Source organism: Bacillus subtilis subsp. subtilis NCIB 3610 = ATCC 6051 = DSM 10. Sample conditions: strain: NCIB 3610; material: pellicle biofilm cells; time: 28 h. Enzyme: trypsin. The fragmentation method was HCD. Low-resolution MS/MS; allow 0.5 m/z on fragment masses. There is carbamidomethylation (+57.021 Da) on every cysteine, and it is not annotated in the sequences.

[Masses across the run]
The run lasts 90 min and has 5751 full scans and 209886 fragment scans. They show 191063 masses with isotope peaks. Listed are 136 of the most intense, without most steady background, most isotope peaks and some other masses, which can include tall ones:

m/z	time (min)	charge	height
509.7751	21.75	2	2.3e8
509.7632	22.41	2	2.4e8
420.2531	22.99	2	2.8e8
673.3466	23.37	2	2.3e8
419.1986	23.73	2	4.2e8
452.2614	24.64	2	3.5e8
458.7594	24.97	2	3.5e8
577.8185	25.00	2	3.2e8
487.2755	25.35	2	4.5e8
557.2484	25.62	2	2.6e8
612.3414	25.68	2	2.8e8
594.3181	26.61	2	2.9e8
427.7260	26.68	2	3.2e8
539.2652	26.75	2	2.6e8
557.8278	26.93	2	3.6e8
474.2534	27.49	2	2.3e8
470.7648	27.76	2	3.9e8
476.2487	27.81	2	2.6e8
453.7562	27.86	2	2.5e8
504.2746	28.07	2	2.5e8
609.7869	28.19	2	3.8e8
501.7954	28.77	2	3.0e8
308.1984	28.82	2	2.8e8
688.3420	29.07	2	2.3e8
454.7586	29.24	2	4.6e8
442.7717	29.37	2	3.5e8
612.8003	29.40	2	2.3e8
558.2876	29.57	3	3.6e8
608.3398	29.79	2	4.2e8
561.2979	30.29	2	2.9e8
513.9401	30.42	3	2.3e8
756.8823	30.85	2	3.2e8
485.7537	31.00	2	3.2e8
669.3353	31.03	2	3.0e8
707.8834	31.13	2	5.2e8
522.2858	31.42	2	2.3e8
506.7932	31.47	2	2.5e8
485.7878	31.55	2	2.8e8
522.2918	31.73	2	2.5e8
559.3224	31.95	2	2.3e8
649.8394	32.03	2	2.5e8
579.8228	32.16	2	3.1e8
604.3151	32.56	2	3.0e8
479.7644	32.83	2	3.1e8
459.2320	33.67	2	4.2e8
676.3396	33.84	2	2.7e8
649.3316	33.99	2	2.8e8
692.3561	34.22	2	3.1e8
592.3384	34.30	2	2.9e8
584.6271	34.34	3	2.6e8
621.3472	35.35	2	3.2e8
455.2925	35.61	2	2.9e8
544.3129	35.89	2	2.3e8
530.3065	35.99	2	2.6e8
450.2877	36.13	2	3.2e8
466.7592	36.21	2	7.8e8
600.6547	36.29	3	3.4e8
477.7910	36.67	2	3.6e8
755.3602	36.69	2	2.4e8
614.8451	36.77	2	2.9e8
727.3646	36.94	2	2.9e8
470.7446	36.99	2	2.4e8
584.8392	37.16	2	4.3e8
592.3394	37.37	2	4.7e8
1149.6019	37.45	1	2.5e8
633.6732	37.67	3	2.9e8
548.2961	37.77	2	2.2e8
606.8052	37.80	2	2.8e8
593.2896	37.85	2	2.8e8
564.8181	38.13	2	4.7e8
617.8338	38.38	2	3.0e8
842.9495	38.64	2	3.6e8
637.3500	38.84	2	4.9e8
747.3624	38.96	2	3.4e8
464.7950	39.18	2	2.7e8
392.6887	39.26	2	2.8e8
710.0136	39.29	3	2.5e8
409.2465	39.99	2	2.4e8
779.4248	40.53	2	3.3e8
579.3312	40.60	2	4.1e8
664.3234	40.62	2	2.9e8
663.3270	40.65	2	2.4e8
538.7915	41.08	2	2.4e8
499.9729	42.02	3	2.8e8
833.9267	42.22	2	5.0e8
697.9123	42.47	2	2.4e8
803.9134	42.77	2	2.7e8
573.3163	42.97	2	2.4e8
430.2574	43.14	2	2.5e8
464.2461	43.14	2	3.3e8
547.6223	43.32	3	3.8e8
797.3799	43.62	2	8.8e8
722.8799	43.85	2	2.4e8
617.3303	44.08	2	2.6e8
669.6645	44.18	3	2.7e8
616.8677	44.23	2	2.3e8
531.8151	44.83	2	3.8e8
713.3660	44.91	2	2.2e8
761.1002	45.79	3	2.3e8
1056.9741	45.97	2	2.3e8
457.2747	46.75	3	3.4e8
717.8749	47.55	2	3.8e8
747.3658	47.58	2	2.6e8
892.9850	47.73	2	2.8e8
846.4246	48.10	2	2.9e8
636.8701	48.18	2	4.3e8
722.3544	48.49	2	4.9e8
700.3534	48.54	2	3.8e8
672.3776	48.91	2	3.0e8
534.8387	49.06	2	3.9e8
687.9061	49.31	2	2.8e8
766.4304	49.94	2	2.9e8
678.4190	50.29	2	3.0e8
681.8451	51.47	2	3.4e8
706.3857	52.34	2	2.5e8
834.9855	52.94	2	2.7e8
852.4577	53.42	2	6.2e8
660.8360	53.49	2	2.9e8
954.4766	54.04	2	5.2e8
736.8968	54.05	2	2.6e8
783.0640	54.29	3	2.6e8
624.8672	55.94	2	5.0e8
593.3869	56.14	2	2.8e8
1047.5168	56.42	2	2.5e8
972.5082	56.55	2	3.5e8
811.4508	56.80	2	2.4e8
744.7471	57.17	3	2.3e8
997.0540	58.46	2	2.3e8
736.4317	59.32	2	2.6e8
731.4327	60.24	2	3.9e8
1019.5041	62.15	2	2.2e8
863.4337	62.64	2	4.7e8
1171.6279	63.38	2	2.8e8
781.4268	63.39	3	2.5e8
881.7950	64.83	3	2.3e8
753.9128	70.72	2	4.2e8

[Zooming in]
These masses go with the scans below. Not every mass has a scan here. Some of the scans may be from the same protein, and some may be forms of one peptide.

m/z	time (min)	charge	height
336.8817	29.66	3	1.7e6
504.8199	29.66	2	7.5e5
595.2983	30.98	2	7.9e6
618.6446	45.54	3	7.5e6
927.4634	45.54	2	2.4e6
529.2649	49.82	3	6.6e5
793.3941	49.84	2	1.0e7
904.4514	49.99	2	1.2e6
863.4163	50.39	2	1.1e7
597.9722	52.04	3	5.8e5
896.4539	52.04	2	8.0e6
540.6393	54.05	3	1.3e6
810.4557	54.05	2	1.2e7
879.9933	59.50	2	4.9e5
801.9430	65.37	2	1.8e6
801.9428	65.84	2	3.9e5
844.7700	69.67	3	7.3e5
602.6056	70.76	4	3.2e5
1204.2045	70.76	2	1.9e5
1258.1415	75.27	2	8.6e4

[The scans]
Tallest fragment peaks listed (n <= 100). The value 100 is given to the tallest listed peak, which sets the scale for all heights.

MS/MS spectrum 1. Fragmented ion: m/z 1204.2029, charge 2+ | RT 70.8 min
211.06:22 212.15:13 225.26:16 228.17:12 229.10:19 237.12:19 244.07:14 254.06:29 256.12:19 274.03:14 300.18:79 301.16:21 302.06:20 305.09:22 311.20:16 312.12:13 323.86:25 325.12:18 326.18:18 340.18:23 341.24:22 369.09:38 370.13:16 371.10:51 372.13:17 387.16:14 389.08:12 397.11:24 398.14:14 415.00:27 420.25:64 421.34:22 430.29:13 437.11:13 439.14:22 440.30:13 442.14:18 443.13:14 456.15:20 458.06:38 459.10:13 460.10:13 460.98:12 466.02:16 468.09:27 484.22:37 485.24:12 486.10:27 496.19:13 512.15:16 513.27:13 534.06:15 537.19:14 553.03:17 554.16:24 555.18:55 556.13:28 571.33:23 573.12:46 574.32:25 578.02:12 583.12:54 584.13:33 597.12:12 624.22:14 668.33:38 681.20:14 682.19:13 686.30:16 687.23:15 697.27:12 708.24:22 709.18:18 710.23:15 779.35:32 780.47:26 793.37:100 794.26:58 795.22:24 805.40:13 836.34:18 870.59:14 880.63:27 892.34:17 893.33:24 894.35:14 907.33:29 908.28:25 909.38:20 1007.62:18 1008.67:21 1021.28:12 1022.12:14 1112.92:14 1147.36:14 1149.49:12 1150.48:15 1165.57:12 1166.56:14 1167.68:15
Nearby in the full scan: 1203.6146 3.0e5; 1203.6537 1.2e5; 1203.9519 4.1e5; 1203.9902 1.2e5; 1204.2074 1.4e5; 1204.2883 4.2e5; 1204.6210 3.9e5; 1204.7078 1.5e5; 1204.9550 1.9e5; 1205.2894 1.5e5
Fragment matches: 305.09 y3 +TGK | 484.22 b5 | 555.18 b6 +A | 668.33 b7 +I | 805.40 b8 +H | 537.19 b6-H2O | 254.06 a3 | 456.15 a5 | 485.24 b5 M+1 | 556.13 b6 M+1
Rank 1: LAPTTAIHGVLVDIYGVGVLITGK (probable, 90%)
Source protein: HPr kinase/phosphorylase (hprK, O34483)

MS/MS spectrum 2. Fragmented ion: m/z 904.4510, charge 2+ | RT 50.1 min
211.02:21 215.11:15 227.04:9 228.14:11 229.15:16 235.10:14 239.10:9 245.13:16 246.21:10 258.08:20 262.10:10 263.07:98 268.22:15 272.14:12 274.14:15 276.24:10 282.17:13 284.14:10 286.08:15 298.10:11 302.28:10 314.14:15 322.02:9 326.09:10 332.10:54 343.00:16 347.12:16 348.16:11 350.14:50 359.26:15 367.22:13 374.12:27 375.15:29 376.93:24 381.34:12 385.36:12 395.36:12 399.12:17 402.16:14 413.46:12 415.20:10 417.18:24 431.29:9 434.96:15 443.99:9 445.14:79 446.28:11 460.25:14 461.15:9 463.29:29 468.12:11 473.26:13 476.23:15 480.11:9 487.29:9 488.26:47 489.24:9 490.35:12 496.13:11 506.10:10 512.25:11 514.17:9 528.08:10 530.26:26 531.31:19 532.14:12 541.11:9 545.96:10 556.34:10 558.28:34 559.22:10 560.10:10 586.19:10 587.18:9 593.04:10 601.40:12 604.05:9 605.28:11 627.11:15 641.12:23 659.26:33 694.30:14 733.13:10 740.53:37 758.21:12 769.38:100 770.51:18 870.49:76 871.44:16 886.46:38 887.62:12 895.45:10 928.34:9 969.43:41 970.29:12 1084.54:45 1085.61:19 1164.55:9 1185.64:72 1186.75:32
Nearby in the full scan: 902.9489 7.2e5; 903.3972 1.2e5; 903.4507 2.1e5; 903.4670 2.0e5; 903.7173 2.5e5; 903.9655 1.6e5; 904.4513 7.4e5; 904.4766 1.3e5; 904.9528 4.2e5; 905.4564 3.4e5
Fragment matches: 262.10 y2 +SR | 375.15 y3 +L | 488.26 y4 +I | 601.40 y5 +I | 769.38 y7 +PA | 870.49 y8 +T | 969.43 y9 +V | 1084.54 y10 +D | 1185.64 y11 +T | 263.07 b2 +M(ox)D | 350.14 b3 +S | 463.29 b4 +L | 332.10 b3-H2O | 445.14 b4-H2O | 235.10 a2 | 322.02 a3 | 895.45 prec-H2O++ | 446.28 b4-H2O M+1 | 489.24 y4 M+1 | 770.51 y7 M+1 | 871.44 y8 M+1 | 970.29 y9 M+1 | 1085.61 y10 M+1 | 1186.75 y11 M+1
Rank 1: M(ox)DSLCTDVTPAIILSR (confident, 99%)
Source protein: HPr kinase/phosphorylase (hprK, O34483)

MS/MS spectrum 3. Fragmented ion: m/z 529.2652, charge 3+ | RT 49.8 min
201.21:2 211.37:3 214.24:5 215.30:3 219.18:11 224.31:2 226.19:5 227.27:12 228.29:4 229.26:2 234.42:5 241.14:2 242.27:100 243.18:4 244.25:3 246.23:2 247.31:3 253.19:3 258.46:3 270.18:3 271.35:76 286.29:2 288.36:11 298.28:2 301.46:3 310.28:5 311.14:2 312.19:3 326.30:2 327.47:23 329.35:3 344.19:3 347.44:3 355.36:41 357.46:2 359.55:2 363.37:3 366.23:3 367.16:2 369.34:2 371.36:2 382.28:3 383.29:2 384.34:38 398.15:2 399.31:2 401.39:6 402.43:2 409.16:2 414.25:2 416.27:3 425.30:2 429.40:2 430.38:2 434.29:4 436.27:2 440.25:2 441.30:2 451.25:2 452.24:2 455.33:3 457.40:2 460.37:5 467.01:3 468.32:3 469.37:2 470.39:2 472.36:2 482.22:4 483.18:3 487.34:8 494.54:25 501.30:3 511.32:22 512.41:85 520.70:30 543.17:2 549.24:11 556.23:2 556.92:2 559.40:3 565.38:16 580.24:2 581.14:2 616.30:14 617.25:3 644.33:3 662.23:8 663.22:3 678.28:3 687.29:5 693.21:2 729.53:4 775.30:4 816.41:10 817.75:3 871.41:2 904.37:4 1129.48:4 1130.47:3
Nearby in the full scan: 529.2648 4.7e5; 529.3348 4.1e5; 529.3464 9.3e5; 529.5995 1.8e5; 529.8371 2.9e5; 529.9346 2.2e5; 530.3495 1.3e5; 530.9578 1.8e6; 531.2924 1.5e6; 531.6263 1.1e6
Fragment matches: 434.29 y4 | 549.24 y5 +D | 662.23 y6 +I | 775.30 y7 +L | 904.37 y8 +E | 1129.48 y10 +PQ | 565.38 y10++ | 344.19 b3 +DMP | 644.33 y6-H2O | 219.18 a2 | 663.22 y6 M+1 | 1130.47 y10 M+1
Rank 1: DMPIPQELIDASEK (probable, 90%)
Source protein: HPr kinase/phosphorylase (hprK, O34483)

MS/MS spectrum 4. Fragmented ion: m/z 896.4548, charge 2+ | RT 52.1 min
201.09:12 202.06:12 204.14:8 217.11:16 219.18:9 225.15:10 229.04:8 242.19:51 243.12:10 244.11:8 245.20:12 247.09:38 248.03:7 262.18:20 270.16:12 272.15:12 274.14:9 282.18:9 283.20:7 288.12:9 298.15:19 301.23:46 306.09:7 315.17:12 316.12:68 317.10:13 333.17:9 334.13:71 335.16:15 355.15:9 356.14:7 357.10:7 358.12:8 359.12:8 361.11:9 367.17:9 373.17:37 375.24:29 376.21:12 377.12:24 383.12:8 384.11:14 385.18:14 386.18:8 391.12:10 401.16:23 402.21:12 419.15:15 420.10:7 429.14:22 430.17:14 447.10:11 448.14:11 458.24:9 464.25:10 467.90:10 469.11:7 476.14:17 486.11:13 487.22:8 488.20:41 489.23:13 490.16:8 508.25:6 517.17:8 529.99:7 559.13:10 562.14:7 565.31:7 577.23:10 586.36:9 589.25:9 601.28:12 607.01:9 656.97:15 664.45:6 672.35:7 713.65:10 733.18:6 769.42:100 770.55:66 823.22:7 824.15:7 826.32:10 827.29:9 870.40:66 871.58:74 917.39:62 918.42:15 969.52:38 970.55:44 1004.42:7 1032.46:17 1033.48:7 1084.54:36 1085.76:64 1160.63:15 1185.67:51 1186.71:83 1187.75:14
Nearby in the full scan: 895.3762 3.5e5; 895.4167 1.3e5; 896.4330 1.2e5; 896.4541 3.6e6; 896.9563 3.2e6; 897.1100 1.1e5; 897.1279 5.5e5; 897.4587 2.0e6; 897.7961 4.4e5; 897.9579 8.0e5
Against scan 2, this peptide measures about 15.99 Da lighter. Shared peaks include that scan's y3, y4, y5, y7, y8, y9, y10 and y11. Moved by the same mass: that scan's b2 to 247.09, b3 to 334.13, b4 to 447.10.
Fragment matches: 262.18 y2 +SR | 375.24 y3 +L | 488.20 y4 +I | 601.28 y5 +I | 672.35 y6 +A | 769.42 y7 +P | 870.40 y8 +T | 969.52 y9 +V | 1084.54 y10 +D | 1185.67 y11 +T | 247.09 b2 +MD | 334.13 b3 +S | 447.10 b4 +L | 607.01 b5 +C | 823.22 b7 +TD | 357.10 y3-H2O | 358.12 y3-NH3 | 664.45 y12-H2O++ | 229.04 b2-H2O | 316.12 b3-H2O | 429.14 b4-H2O | 589.25 b5-H2O | 219.18 a2 | 306.09 a3 | 419.15 a4 | 489.23 y4 M+1
Rank 1: MDSLCTDVTPAIILSR (confident, 99%)
Source protein: HPr kinase/phosphorylase (hprK, O34483)

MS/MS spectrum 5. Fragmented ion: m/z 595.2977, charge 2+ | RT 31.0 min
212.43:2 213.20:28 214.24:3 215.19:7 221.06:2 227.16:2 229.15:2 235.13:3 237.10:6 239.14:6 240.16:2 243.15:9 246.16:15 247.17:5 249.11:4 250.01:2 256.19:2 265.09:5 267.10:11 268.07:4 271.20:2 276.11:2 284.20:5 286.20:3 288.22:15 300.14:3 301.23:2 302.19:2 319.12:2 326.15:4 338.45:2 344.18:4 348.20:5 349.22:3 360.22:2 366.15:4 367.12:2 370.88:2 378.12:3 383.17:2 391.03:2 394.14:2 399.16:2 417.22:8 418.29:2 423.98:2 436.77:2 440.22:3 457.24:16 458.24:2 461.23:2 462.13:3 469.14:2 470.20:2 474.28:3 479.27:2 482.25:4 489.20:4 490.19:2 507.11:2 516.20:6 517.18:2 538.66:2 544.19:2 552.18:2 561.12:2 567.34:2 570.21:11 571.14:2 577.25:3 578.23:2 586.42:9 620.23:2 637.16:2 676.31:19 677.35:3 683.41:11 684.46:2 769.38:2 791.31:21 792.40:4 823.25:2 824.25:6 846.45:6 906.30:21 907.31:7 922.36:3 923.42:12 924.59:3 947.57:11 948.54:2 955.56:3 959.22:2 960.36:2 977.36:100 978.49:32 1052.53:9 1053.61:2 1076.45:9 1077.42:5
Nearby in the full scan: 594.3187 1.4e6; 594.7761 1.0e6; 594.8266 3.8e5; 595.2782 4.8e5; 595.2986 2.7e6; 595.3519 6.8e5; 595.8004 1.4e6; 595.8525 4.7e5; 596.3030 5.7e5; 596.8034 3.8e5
Fragment matches: 288.22 y2 +IR | 417.22 y3 +E | 516.20 y4 +V | 676.31 y5 +C | 791.31 y6 +D | 906.30 y7 +D | 977.36 y8 +A | 489.20 y8++ | 1076.45 y9 +V | 538.66 y9++ | 213.20 b2 +LV | 284.20 b3 +A | 267.10 b3-NH3 | 256.19 a3 | 586.42 prec-H2O++ | 418.29 y3 M+1 | 517.18 y4 M+1 | 677.35 y5 M+1 | 792.40 y6 M+1 | 907.31 y7 M+1 | 978.49 y8 M+1 | 1077.42 y9 M+1
Rank 1: LVADDCVEIR (confident, 99%)
Source protein: HPr kinase/phosphorylase (hprK, O34483)

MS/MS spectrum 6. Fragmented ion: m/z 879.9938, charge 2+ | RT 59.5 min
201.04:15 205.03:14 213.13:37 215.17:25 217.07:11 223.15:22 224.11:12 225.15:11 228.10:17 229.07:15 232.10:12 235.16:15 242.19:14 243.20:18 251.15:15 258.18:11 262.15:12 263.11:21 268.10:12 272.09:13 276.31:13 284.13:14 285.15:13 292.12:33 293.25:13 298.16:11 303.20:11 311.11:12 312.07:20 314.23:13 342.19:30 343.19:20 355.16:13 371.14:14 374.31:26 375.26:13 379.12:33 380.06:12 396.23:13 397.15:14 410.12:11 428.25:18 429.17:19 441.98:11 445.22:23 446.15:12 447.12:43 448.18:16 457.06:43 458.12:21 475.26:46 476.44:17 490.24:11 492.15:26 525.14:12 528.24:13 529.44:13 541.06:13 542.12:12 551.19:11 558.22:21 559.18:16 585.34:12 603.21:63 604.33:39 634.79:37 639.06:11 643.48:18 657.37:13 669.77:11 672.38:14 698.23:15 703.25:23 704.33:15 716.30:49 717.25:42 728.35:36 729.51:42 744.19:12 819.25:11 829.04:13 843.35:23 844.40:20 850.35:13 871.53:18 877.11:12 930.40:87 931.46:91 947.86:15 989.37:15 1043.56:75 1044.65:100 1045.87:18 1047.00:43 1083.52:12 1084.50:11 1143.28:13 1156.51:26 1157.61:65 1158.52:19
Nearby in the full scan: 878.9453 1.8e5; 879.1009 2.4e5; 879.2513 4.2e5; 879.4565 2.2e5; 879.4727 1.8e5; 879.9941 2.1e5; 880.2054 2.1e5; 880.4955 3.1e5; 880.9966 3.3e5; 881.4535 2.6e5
Fragment matches: 303.20 y2 +KR | 374.31 y3 +A | 445.22 y4 +A | 558.22 y5 +L | 657.37 y6 +V | 728.35 y7 +A | 843.35 y8 +D | 930.40 y9 +S | 1043.56 y10 +L | 1156.51 y11 +L | 312.07 b3 +(pyro)-QLS | 475.26 b4 +Y | 603.21 b5 +Q | 716.30 b6 +L | 428.25 y4-NH3 | 457.06 b4-H2O | 585.34 b5-H2O | 698.23 b6-H2O | 284.13 a3 | 447.12 a4 | 476.44 b4 M+1
Rank 1: (pyro)-QLSYQLLSDAVLAAKR (confident, 99%)
Source protein: N-acetyl-S-alkylcysteine monooxygenase (cmoO, O34846)

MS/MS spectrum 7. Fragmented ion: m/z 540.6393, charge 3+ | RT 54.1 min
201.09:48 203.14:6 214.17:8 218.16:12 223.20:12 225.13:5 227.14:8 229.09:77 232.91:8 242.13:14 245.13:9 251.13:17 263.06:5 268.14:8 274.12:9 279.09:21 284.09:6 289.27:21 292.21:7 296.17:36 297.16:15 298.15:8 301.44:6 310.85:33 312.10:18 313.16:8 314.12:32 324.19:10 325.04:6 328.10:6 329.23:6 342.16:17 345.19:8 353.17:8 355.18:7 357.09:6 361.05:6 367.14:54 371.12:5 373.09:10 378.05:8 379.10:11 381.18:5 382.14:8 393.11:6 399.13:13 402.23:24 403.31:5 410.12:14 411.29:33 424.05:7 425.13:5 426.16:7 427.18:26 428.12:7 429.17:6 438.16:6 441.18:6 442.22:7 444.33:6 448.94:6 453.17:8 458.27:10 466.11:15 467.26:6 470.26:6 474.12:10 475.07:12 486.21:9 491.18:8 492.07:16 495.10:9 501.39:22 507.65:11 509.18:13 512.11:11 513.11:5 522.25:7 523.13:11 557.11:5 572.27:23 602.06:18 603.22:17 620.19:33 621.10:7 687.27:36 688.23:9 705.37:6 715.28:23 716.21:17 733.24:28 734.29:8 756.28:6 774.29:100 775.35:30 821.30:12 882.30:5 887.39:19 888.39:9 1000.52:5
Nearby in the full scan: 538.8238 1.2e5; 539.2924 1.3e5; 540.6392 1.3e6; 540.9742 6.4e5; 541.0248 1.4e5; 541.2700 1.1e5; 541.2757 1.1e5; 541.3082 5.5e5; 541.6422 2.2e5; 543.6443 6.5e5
Fragment matches: 218.16 y2 +AK | 402.23 y4 +LA | 251.13 y5++ +V | 572.27 y6 +A | 687.27 y7 +D | 774.29 y8 +S | 887.39 y9 +L | 444.33 y9++ | 1000.52 y10 +L | 242.13 b2 +QL | 492.07 b4 +SY | 620.19 b5 +Q | 733.24 b6 +L | 367.14 b6++ | 756.28 y8-H2O | 474.12 b4-H2O | 475.07 b4-NH3 | 715.28 b6-H2O | 458.27 b8-H2O++ | 403.31 y4 M+1 | 621.10 b5 M+1 | 688.23 y7 M+1 | 734.29 b6 M+1 | 775.35 y8 M+1 | 888.39 y9 M+1
Rank 1: QLSYQLLSDAVLAAK (confident, 99%)
Source protein: N-acetyl-S-alkylcysteine monooxygenase (cmoO, O34846)

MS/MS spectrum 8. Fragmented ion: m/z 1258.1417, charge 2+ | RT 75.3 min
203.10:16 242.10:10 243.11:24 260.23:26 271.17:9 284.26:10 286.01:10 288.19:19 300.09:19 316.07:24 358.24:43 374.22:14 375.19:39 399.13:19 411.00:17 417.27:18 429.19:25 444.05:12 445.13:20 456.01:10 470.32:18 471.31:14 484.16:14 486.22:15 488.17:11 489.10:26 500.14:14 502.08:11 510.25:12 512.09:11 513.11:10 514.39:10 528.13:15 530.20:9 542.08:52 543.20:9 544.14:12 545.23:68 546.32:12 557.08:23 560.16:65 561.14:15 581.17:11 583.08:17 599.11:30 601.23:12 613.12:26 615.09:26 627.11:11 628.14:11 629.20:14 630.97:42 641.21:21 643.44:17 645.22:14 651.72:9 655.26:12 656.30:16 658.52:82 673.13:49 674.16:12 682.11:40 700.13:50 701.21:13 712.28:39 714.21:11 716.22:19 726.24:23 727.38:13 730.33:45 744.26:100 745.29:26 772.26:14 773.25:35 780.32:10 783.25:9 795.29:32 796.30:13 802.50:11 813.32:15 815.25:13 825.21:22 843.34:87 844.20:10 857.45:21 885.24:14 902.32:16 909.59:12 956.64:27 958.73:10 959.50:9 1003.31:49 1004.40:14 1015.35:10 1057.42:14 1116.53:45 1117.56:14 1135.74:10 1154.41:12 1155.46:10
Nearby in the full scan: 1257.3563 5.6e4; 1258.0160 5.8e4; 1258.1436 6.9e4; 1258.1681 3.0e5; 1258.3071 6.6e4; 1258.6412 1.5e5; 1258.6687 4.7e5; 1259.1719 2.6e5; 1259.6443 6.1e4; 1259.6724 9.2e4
Fragment matches: 288.19 y2 +IR | 417.27 y3 +E | 530.20 y4 +L | 643.44 y5 +L | 780.32 y6 +H | 909.59 y7 +E | 1135.74 y9 +LI | 484.16 b4 | 599.11 b5 +D | 700.13 b6 +T | 813.32 b7 +L | 1154.41 b11 | 581.17 b5-H2O | 795.29 b7-H2O | 701.21 b6 M+1 | 1155.46 b11 M+1
Rank 1: (pyro)-QEDQDTLVGNAPELIEHLLEIR (confident, 99%)
Source protein: HPr kinase/phosphorylase (hprK, O34483)

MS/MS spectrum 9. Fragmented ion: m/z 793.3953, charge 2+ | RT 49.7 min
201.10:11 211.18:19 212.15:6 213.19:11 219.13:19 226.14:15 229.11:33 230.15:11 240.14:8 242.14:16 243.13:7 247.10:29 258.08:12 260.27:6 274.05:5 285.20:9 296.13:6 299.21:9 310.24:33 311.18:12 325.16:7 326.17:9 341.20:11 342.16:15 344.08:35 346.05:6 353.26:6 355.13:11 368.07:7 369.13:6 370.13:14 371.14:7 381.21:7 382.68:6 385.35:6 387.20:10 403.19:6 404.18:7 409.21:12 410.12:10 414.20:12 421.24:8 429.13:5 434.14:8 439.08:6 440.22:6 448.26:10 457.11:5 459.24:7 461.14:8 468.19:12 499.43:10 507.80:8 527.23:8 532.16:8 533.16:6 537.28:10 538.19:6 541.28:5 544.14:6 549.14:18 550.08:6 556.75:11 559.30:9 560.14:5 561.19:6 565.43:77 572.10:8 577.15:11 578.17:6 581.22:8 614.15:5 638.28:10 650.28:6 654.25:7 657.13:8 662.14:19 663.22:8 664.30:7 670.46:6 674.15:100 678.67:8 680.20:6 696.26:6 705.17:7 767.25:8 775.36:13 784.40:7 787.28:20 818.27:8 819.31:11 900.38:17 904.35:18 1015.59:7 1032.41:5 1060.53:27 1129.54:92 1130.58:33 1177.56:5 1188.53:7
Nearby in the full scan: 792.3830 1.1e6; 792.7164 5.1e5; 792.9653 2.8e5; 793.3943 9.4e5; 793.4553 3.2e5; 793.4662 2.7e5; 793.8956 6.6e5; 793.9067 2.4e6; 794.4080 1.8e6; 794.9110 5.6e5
Same neutral mass as scan 3, in a different charge state and at about the same time. Recurring here: that scan's b3, y4, y5, y6, y7, y8, y10 and y10++.
Fragment matches: 434.14 y4 | 549.14 y5 +D | 662.14 y6 +I | 775.36 y7 +L | 904.35 y8 +E | 1032.41 y9 +Q | 1129.54 y10 +P | 565.43 y10++ | 670.46 y12++ +PI | 247.10 b2 +DM | 344.08 b3 +P | 457.11 b4 +I | 258.08 y2-H2O | 346.05 y3-NH3 | 532.16 y5-NH3 | 229.11 b2-H2O | 326.17 b3-H2O | 439.08 b4-H2O | 219.13 a2 | 429.13 a4 | 654.25 a6 | 550.08 y5 M+1 | 663.22 y6 M+1 | 1130.58 y10 M+1
Rank 1: DMPIPQELIDASEK (confident, 99%)
Source protein: HPr kinase/phosphorylase (hprK, O34483)

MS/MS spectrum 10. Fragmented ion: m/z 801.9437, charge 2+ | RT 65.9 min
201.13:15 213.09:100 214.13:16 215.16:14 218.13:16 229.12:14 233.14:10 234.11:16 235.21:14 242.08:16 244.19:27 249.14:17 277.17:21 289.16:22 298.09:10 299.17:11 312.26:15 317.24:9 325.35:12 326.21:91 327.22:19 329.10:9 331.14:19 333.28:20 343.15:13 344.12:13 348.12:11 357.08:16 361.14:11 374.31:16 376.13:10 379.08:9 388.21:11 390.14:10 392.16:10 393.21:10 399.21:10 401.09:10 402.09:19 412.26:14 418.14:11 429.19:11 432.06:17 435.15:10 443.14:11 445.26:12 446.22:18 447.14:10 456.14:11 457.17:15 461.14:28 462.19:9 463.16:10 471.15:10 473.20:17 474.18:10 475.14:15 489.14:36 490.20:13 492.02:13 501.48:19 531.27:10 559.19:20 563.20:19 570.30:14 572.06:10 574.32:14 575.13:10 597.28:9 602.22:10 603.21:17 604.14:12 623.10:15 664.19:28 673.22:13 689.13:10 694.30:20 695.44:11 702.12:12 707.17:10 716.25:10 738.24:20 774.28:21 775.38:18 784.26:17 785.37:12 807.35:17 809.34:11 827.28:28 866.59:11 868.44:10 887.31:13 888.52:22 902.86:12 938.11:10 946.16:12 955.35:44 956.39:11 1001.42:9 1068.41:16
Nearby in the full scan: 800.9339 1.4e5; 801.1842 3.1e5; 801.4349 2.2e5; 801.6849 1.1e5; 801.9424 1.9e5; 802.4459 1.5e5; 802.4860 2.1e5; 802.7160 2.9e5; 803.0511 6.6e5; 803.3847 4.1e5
Relative to scan 7, this peptide measures about 17.02 Da lighter. Shared peaks include that scan's y2, y4, y8 and y9. Moved by the same mass: that scan's b4 to 475.14, b5 to 603.21, b6 to 716.25.
Fragment matches: 218.13 y2 +AK | 289.16 y3 +A | 402.09 y4 +L | 774.28 y8 | 887.31 y9 +L | 312.26 b3 +(pyro)-QLS | 475.14 b4 +Y | 603.21 b5 +Q | 716.25 b6 +L | 457.17 b4-H2O
Rank 1: (pyro)-QLSYQLLSDAVLAAK (probable, 90%)
Source protein: N-acetyl-S-alkylcysteine monooxygenase (cmoO, O34846)

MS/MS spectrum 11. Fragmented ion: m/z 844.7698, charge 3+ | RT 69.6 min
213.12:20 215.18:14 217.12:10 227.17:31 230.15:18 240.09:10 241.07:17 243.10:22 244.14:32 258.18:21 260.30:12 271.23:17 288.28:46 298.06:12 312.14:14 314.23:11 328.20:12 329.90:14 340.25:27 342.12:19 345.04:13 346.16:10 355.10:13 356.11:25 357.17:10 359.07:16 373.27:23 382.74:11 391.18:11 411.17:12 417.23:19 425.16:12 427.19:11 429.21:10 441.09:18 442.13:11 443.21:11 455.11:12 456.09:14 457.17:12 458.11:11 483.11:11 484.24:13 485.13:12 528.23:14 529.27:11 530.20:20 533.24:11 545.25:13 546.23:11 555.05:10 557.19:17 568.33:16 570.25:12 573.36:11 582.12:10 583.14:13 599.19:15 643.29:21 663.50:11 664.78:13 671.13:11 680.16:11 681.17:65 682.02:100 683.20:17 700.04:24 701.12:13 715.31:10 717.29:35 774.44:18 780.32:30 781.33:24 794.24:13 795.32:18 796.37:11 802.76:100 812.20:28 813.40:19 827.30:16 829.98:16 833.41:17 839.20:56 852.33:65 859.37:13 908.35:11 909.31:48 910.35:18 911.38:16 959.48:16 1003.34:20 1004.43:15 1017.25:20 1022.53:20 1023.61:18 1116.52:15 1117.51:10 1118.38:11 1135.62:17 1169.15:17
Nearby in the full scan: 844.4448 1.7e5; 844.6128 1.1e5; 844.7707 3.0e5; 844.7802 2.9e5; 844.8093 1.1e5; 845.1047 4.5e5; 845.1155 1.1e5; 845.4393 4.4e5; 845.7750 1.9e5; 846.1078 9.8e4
Relative to scan 8, this peptide measures about 17.02 Da heavier. Shared peaks include scan 8's y2, y3, y4, y5, y6, y7 and y9.
Fragment matches: 288.28 y2 +IR | 417.23 y3 +E | 530.20 y4 +L | 643.29 y5 +L | 780.32 y6 +H | 909.31 y7 +E | 1022.53 y8 +I | 1135.62 y9 +L | 681.17 y11++ +PE | 802.76 y14++ +GNA | 852.33 y15++ +V | 258.18 b2 +QE | 355.10 b3-H2O | 483.11 b4-H2O | 345.04 a3 | 717.29 b6 or y12++ | 910.35 y7 M+1
Rank 1: QEDQDTLVGNAPELIEHLLEIR (confident, 99%)
Source protein: HPr kinase/phosphorylase (hprK, O34483)

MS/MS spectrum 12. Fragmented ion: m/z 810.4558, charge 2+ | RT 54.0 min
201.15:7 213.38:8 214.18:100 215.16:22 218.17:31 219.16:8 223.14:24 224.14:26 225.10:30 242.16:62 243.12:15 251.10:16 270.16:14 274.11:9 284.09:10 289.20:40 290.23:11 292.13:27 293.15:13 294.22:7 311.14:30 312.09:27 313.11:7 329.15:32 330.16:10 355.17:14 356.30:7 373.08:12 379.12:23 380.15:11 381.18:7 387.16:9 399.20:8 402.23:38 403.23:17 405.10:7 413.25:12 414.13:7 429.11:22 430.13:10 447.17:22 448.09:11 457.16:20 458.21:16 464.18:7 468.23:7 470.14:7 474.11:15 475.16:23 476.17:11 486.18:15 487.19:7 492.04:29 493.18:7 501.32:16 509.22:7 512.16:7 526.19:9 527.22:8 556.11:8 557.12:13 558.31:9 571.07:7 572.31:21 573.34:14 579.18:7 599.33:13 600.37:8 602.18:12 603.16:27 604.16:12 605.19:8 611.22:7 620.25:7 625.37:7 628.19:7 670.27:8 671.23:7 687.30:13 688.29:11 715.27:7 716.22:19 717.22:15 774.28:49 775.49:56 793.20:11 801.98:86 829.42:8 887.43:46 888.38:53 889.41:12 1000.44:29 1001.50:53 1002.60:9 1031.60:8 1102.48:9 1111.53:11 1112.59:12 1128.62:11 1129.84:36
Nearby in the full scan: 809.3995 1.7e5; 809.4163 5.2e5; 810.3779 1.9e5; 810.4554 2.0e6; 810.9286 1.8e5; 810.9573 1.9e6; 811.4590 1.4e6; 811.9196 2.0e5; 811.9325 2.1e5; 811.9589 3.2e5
Same neutral mass as scan 7, at another charge and at about the same time. Recurring here: scan 7's b5, y2, y4, y6, y7, y8, y9 and y10.
Fragment matches: 218.17 y2 +AK | 289.20 y3 +A | 402.23 y4 +L | 501.32 y5 +V | 572.31 y6 +A | 687.30 y7 +D | 774.28 y8 +S | 887.43 y9 +L | 1000.44 y10 +L | 1128.62 y11 +Q | 242.16 b2 +QL | 329.15 b3 +S | 620.25 b5 +YQ | 201.15 y2-NH3 | 670.27 y7-NH3 | 224.14 b2-H2O | 225.10 b2-NH3 | 311.14 b3-H2O | 474.11 b4-H2O | 475.16 b4-NH3 | 602.18 b5-H2O | 603.16 b5-NH3 | 715.27 b6-H2O | 716.22 b6-NH3 | 829.42 b7-NH3 | 1102.48 b10-NH3 | 214.18 a2 | 464.18 a4 | 492.04 b4 or y10-H2O++ | 604.16 b5-NH3 M+1
Rank 1: QLSYQLLSDAVLAAK (confident, 99%)
Source protein: N-acetyl-S-alkylcysteine monooxygenase (cmoO, O34846)

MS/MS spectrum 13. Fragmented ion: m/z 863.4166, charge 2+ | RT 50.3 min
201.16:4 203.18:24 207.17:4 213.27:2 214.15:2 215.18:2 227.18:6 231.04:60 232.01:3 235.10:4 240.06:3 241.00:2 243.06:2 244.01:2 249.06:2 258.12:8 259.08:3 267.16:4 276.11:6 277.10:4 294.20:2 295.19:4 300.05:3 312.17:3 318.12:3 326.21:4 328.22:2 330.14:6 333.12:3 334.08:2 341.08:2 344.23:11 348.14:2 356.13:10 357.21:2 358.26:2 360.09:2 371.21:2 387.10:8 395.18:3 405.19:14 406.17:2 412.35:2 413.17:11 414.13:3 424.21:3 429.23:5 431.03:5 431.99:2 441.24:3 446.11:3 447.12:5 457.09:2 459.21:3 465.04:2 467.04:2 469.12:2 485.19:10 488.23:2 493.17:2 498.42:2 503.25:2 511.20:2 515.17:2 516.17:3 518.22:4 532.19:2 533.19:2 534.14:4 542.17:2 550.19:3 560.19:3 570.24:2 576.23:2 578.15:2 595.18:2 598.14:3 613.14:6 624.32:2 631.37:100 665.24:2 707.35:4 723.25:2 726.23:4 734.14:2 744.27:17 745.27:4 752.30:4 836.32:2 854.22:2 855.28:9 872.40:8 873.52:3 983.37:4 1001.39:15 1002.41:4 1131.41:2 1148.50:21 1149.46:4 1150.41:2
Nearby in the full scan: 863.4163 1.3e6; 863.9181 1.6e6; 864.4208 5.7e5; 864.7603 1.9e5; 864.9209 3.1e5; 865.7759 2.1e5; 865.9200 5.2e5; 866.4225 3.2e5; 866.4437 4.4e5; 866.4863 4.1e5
Fragment matches: 276.11 y2 +EK | 405.19 y3 +E | 534.14 y4 +E | 631.37 y5 +P | 744.27 y6 +L | 872.40 y7 +Q | 1001.39 y8 +E | 1148.50 y9 +F | 231.04 b2 +TE | 344.23 b3 +L | 578.15 b5 +SF | 258.12 y2-H2O | 387.10 y3-H2O | 516.17 y4-H2O | 983.37 y8-H2O | 326.21 b3-H2O | 413.17 b4-H2O | 560.19 b5-H2O | 707.35 b6-H2O | 203.18 a2 | 550.19 a5 | 406.17 y3 M+1 | 414.13 b4-H2O M+1 | 745.27 y6 M+1 | 873.52 y7 M+1 | 1002.41 y8 M+1 | 1149.46 y9 M+1
Rank 1: TELSFFEQLPEEEK (confident, 99%)
Source protein: HPr kinase/phosphorylase (hprK, O34483)

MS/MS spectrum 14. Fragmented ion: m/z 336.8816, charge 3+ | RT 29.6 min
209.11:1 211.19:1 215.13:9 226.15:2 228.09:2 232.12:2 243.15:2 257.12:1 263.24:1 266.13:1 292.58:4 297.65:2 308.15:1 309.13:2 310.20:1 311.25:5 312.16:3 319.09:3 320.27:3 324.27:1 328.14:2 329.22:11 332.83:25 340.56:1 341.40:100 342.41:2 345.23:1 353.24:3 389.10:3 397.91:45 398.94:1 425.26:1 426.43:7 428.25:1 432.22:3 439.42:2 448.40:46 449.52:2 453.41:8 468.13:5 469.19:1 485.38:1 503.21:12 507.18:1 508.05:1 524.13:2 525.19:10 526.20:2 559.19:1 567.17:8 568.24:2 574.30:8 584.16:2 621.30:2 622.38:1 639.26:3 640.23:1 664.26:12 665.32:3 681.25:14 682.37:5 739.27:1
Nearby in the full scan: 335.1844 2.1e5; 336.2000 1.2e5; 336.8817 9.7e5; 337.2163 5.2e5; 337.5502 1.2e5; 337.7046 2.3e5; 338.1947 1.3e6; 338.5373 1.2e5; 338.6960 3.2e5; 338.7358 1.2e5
Fragment matches: 329.22 y3 +PGR | 292.58 y5++ +VR | 681.25 y6 +P | 341.40 y6++ | 397.91 y7++ +I | 448.40 y8++ +T | 215.13 b2 +LT | 682.37 y6 M+1
Rank 1: LTIPVRPGR (confident, 99%)
Source protein: HPr kinase/phosphorylase (hprK, O34483)

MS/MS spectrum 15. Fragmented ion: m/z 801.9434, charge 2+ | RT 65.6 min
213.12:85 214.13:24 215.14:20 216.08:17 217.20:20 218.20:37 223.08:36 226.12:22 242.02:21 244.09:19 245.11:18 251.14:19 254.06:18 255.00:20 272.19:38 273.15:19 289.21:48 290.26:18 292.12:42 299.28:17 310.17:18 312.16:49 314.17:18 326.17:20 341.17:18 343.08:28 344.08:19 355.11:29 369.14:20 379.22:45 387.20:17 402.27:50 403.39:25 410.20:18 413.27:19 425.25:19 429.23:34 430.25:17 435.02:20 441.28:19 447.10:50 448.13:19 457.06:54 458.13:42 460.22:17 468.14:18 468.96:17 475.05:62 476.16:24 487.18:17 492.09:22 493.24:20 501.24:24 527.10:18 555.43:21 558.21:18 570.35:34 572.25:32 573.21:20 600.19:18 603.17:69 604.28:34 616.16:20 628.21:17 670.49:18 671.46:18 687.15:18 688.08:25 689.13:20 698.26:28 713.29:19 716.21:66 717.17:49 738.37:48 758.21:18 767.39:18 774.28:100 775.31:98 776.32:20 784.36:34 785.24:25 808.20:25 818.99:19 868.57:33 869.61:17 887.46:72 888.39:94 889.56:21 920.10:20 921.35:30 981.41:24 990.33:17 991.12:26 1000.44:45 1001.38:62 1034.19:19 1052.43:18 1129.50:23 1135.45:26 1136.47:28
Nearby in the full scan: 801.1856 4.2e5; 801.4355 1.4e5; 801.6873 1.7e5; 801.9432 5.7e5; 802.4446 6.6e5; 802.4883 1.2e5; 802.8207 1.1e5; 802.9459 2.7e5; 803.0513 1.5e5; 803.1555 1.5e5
Same precursor as scan 10 and at about the same time. Recurring here: that scan's b4, b5, b6, y2, y3, y4, y8 and y9.
Fragment matches: 218.20 y2 +AK | 289.21 y3 +A | 402.27 y4 +L | 501.24 y5 +V | 572.25 y6 +A | 687.15 y7 +D | 774.28 y8 +S | 887.46 y9 +L | 1000.44 y10 +L | 312.16 b3 +(pyro)-QLS | 475.05 b4 +Y | 603.17 b5 +Q | 716.21 b6 +L | 457.06 b4-H2O | 698.26 b6-H2O | 476.16 b4 M+1 | 604.28 b5 M+1
Rank 1: (pyro)-QLSYQLLSDAVLAAK (confident, 99%)
Source protein: N-acetyl-S-alkylcysteine monooxygenase (cmoO, O34846)

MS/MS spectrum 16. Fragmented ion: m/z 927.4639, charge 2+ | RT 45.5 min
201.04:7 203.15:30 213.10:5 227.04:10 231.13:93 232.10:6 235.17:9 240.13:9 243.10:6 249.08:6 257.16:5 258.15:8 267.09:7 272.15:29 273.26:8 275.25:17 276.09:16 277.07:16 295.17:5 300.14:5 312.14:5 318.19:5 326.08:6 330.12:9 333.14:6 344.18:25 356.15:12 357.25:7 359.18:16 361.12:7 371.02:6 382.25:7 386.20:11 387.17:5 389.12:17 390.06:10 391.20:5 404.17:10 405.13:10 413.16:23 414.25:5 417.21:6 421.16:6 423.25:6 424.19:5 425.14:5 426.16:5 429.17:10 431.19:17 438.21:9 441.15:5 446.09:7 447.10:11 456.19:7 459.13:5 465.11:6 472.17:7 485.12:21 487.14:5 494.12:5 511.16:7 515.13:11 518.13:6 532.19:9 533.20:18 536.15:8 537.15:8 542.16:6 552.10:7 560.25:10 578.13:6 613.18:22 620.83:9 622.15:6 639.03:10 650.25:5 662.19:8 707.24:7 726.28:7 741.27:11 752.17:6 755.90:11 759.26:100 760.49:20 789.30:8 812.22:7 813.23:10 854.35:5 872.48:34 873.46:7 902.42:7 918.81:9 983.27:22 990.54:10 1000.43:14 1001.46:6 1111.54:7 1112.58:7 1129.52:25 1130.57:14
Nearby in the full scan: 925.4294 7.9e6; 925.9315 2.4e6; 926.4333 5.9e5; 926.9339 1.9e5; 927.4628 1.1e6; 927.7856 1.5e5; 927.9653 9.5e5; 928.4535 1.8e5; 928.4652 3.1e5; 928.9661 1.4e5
Relative to scan 13, this peptide measures about 128.09 Da heavier. Recurring here: scan 13's b2, b3 and b5. Moved by the same mass: scan 13's y2 to 404.17 (y3 here), y3 to 533.20 (y4 here), y4 to 662.19 (y5 here), y5 to 759.26 (y6 here), y6 to 872.48 (y7 here).
Fragment matches: 275.25 y2 +KK | 404.17 y3 +E | 533.20 y4 +E | 662.19 y5 +E | 759.26 y6 +P | 872.48 y7 +L | 1000.43 y8 +Q | 1129.52 y9 +E | 639.03 y10++ +F | 755.90 y12++ +SF | 231.13 b2 +TE | 344.18 b3 +L | 431.19 b4 +S | 578.13 b5 +F | 257.16 y2-H2O | 258.15 y2-NH3 | 386.20 y3-H2O | 741.27 y6-H2O | 1111.54 y9-H2O | 1112.58 y9-NH3 | 213.10 b2-H2O | 326.08 b3-H2O | 413.16 b4-H2O | 560.25 b5-H2O | 707.24 b6-H2O | 203.15 a2 | 414.25 b4-H2O M+1 | 873.46 y7 M+1 | 1001.46 y8 M+1 | 1130.57 y9 M+1
Rank 1: TELSFFEQLPEEEKK (confident, 99%)
Source protein: HPr kinase/phosphorylase (hprK, O34483)

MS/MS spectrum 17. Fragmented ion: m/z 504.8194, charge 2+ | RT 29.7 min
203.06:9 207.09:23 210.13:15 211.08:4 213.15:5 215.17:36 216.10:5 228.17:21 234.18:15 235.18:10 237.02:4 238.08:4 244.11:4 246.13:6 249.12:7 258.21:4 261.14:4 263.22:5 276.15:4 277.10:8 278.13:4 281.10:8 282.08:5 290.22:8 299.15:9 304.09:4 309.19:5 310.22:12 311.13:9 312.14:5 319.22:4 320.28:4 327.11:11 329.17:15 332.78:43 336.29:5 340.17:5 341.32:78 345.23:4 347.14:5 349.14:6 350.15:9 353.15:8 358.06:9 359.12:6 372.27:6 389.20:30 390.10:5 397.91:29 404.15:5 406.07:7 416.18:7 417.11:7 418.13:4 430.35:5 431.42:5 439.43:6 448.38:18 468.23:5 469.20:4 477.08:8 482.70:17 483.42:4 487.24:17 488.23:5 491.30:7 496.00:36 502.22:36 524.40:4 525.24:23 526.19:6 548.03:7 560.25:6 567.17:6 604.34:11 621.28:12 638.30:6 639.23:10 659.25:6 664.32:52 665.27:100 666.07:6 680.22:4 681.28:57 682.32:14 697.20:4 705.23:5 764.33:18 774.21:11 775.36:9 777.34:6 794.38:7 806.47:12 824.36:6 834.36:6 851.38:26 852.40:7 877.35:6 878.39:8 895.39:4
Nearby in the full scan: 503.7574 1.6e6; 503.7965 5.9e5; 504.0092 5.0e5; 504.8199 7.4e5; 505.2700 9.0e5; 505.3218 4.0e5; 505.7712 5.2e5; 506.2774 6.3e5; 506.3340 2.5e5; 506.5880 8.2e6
Same neutral mass as scan 14, at another charge and at about the same time. Recurring here: scan 14's b2, y3, y6, y6++, y7++ and y8++.
Fragment matches: 329.17 y3 +PGR | 681.28 y6 +PVR | 341.32 y6++ | 397.91 y7++ +I | 448.38 y8++ +T | 215.17 b2 +LT | 524.40 b5 +IPV | 310.22 b3-H2O | 496.00 prec-H2O++ | 682.32 y6 M+1
Rank 1: LTIPVRPGR (confident, 99%)
Source protein: HPr kinase/phosphorylase (hprK, O34483)

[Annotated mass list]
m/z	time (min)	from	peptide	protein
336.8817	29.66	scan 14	LTIPVRPGR	hprK
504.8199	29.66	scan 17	LTIPVRPGR	hprK
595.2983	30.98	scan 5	LVADDCVEIR	hprK
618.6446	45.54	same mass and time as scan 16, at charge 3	TELSFFEQLPEEEKK	hprK
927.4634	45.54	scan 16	TELSFFEQLPEEEKK	hprK
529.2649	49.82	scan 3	DMPIPQELIDASEK	hprK
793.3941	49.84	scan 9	DMPIPQELIDASEK	hprK
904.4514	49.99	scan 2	M(ox)DSLCTDVTPAIILSR	hprK
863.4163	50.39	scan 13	TELSFFEQLPEEEK	hprK
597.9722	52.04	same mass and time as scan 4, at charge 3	MDSLCTDVTPAIILSR	hprK
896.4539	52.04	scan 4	MDSLCTDVTPAIILSR	hprK
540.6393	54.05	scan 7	QLSYQLLSDAVLAAK	cmoO
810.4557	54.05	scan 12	QLSYQLLSDAVLAAK	cmoO
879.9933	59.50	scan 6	(pyro)-QLSYQLLSDAVLAAKR	cmoO
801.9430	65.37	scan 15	(pyro)-QLSYQLLSDAVLAAK	cmoO
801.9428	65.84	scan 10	(pyro)-QLSYQLLSDAVLAAK	cmoO
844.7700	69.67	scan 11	QEDQDTLVGNAPELIEHLLEIR	hprK
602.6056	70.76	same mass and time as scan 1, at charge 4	LAPTTAIHGVLVDIYGVGVLITGK	hprK
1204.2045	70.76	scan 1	LAPTTAIHGVLVDIYGVGVLITGK	hprK
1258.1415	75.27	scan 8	(pyro)-QEDQDTLVGNAPELIEHLLEIR	hprK

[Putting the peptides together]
- Scans 1, 2, 3, 4, 5, 8, 9, 11, 13, 14, 16 and 17: 8 peptides of HPr kinase/phosphorylase (hprK, O34483). These scans cover residues 58-72, 75-104, 131-154, 173-204 and 261-269 of its 310 residues.
- Scans 6, 7, 10, 12 and 15: 2 peptides of N-acetyl-S-alkylcysteine monooxygenase (cmoO, O34846). These scans cover residues 319-334 of its 334 residues.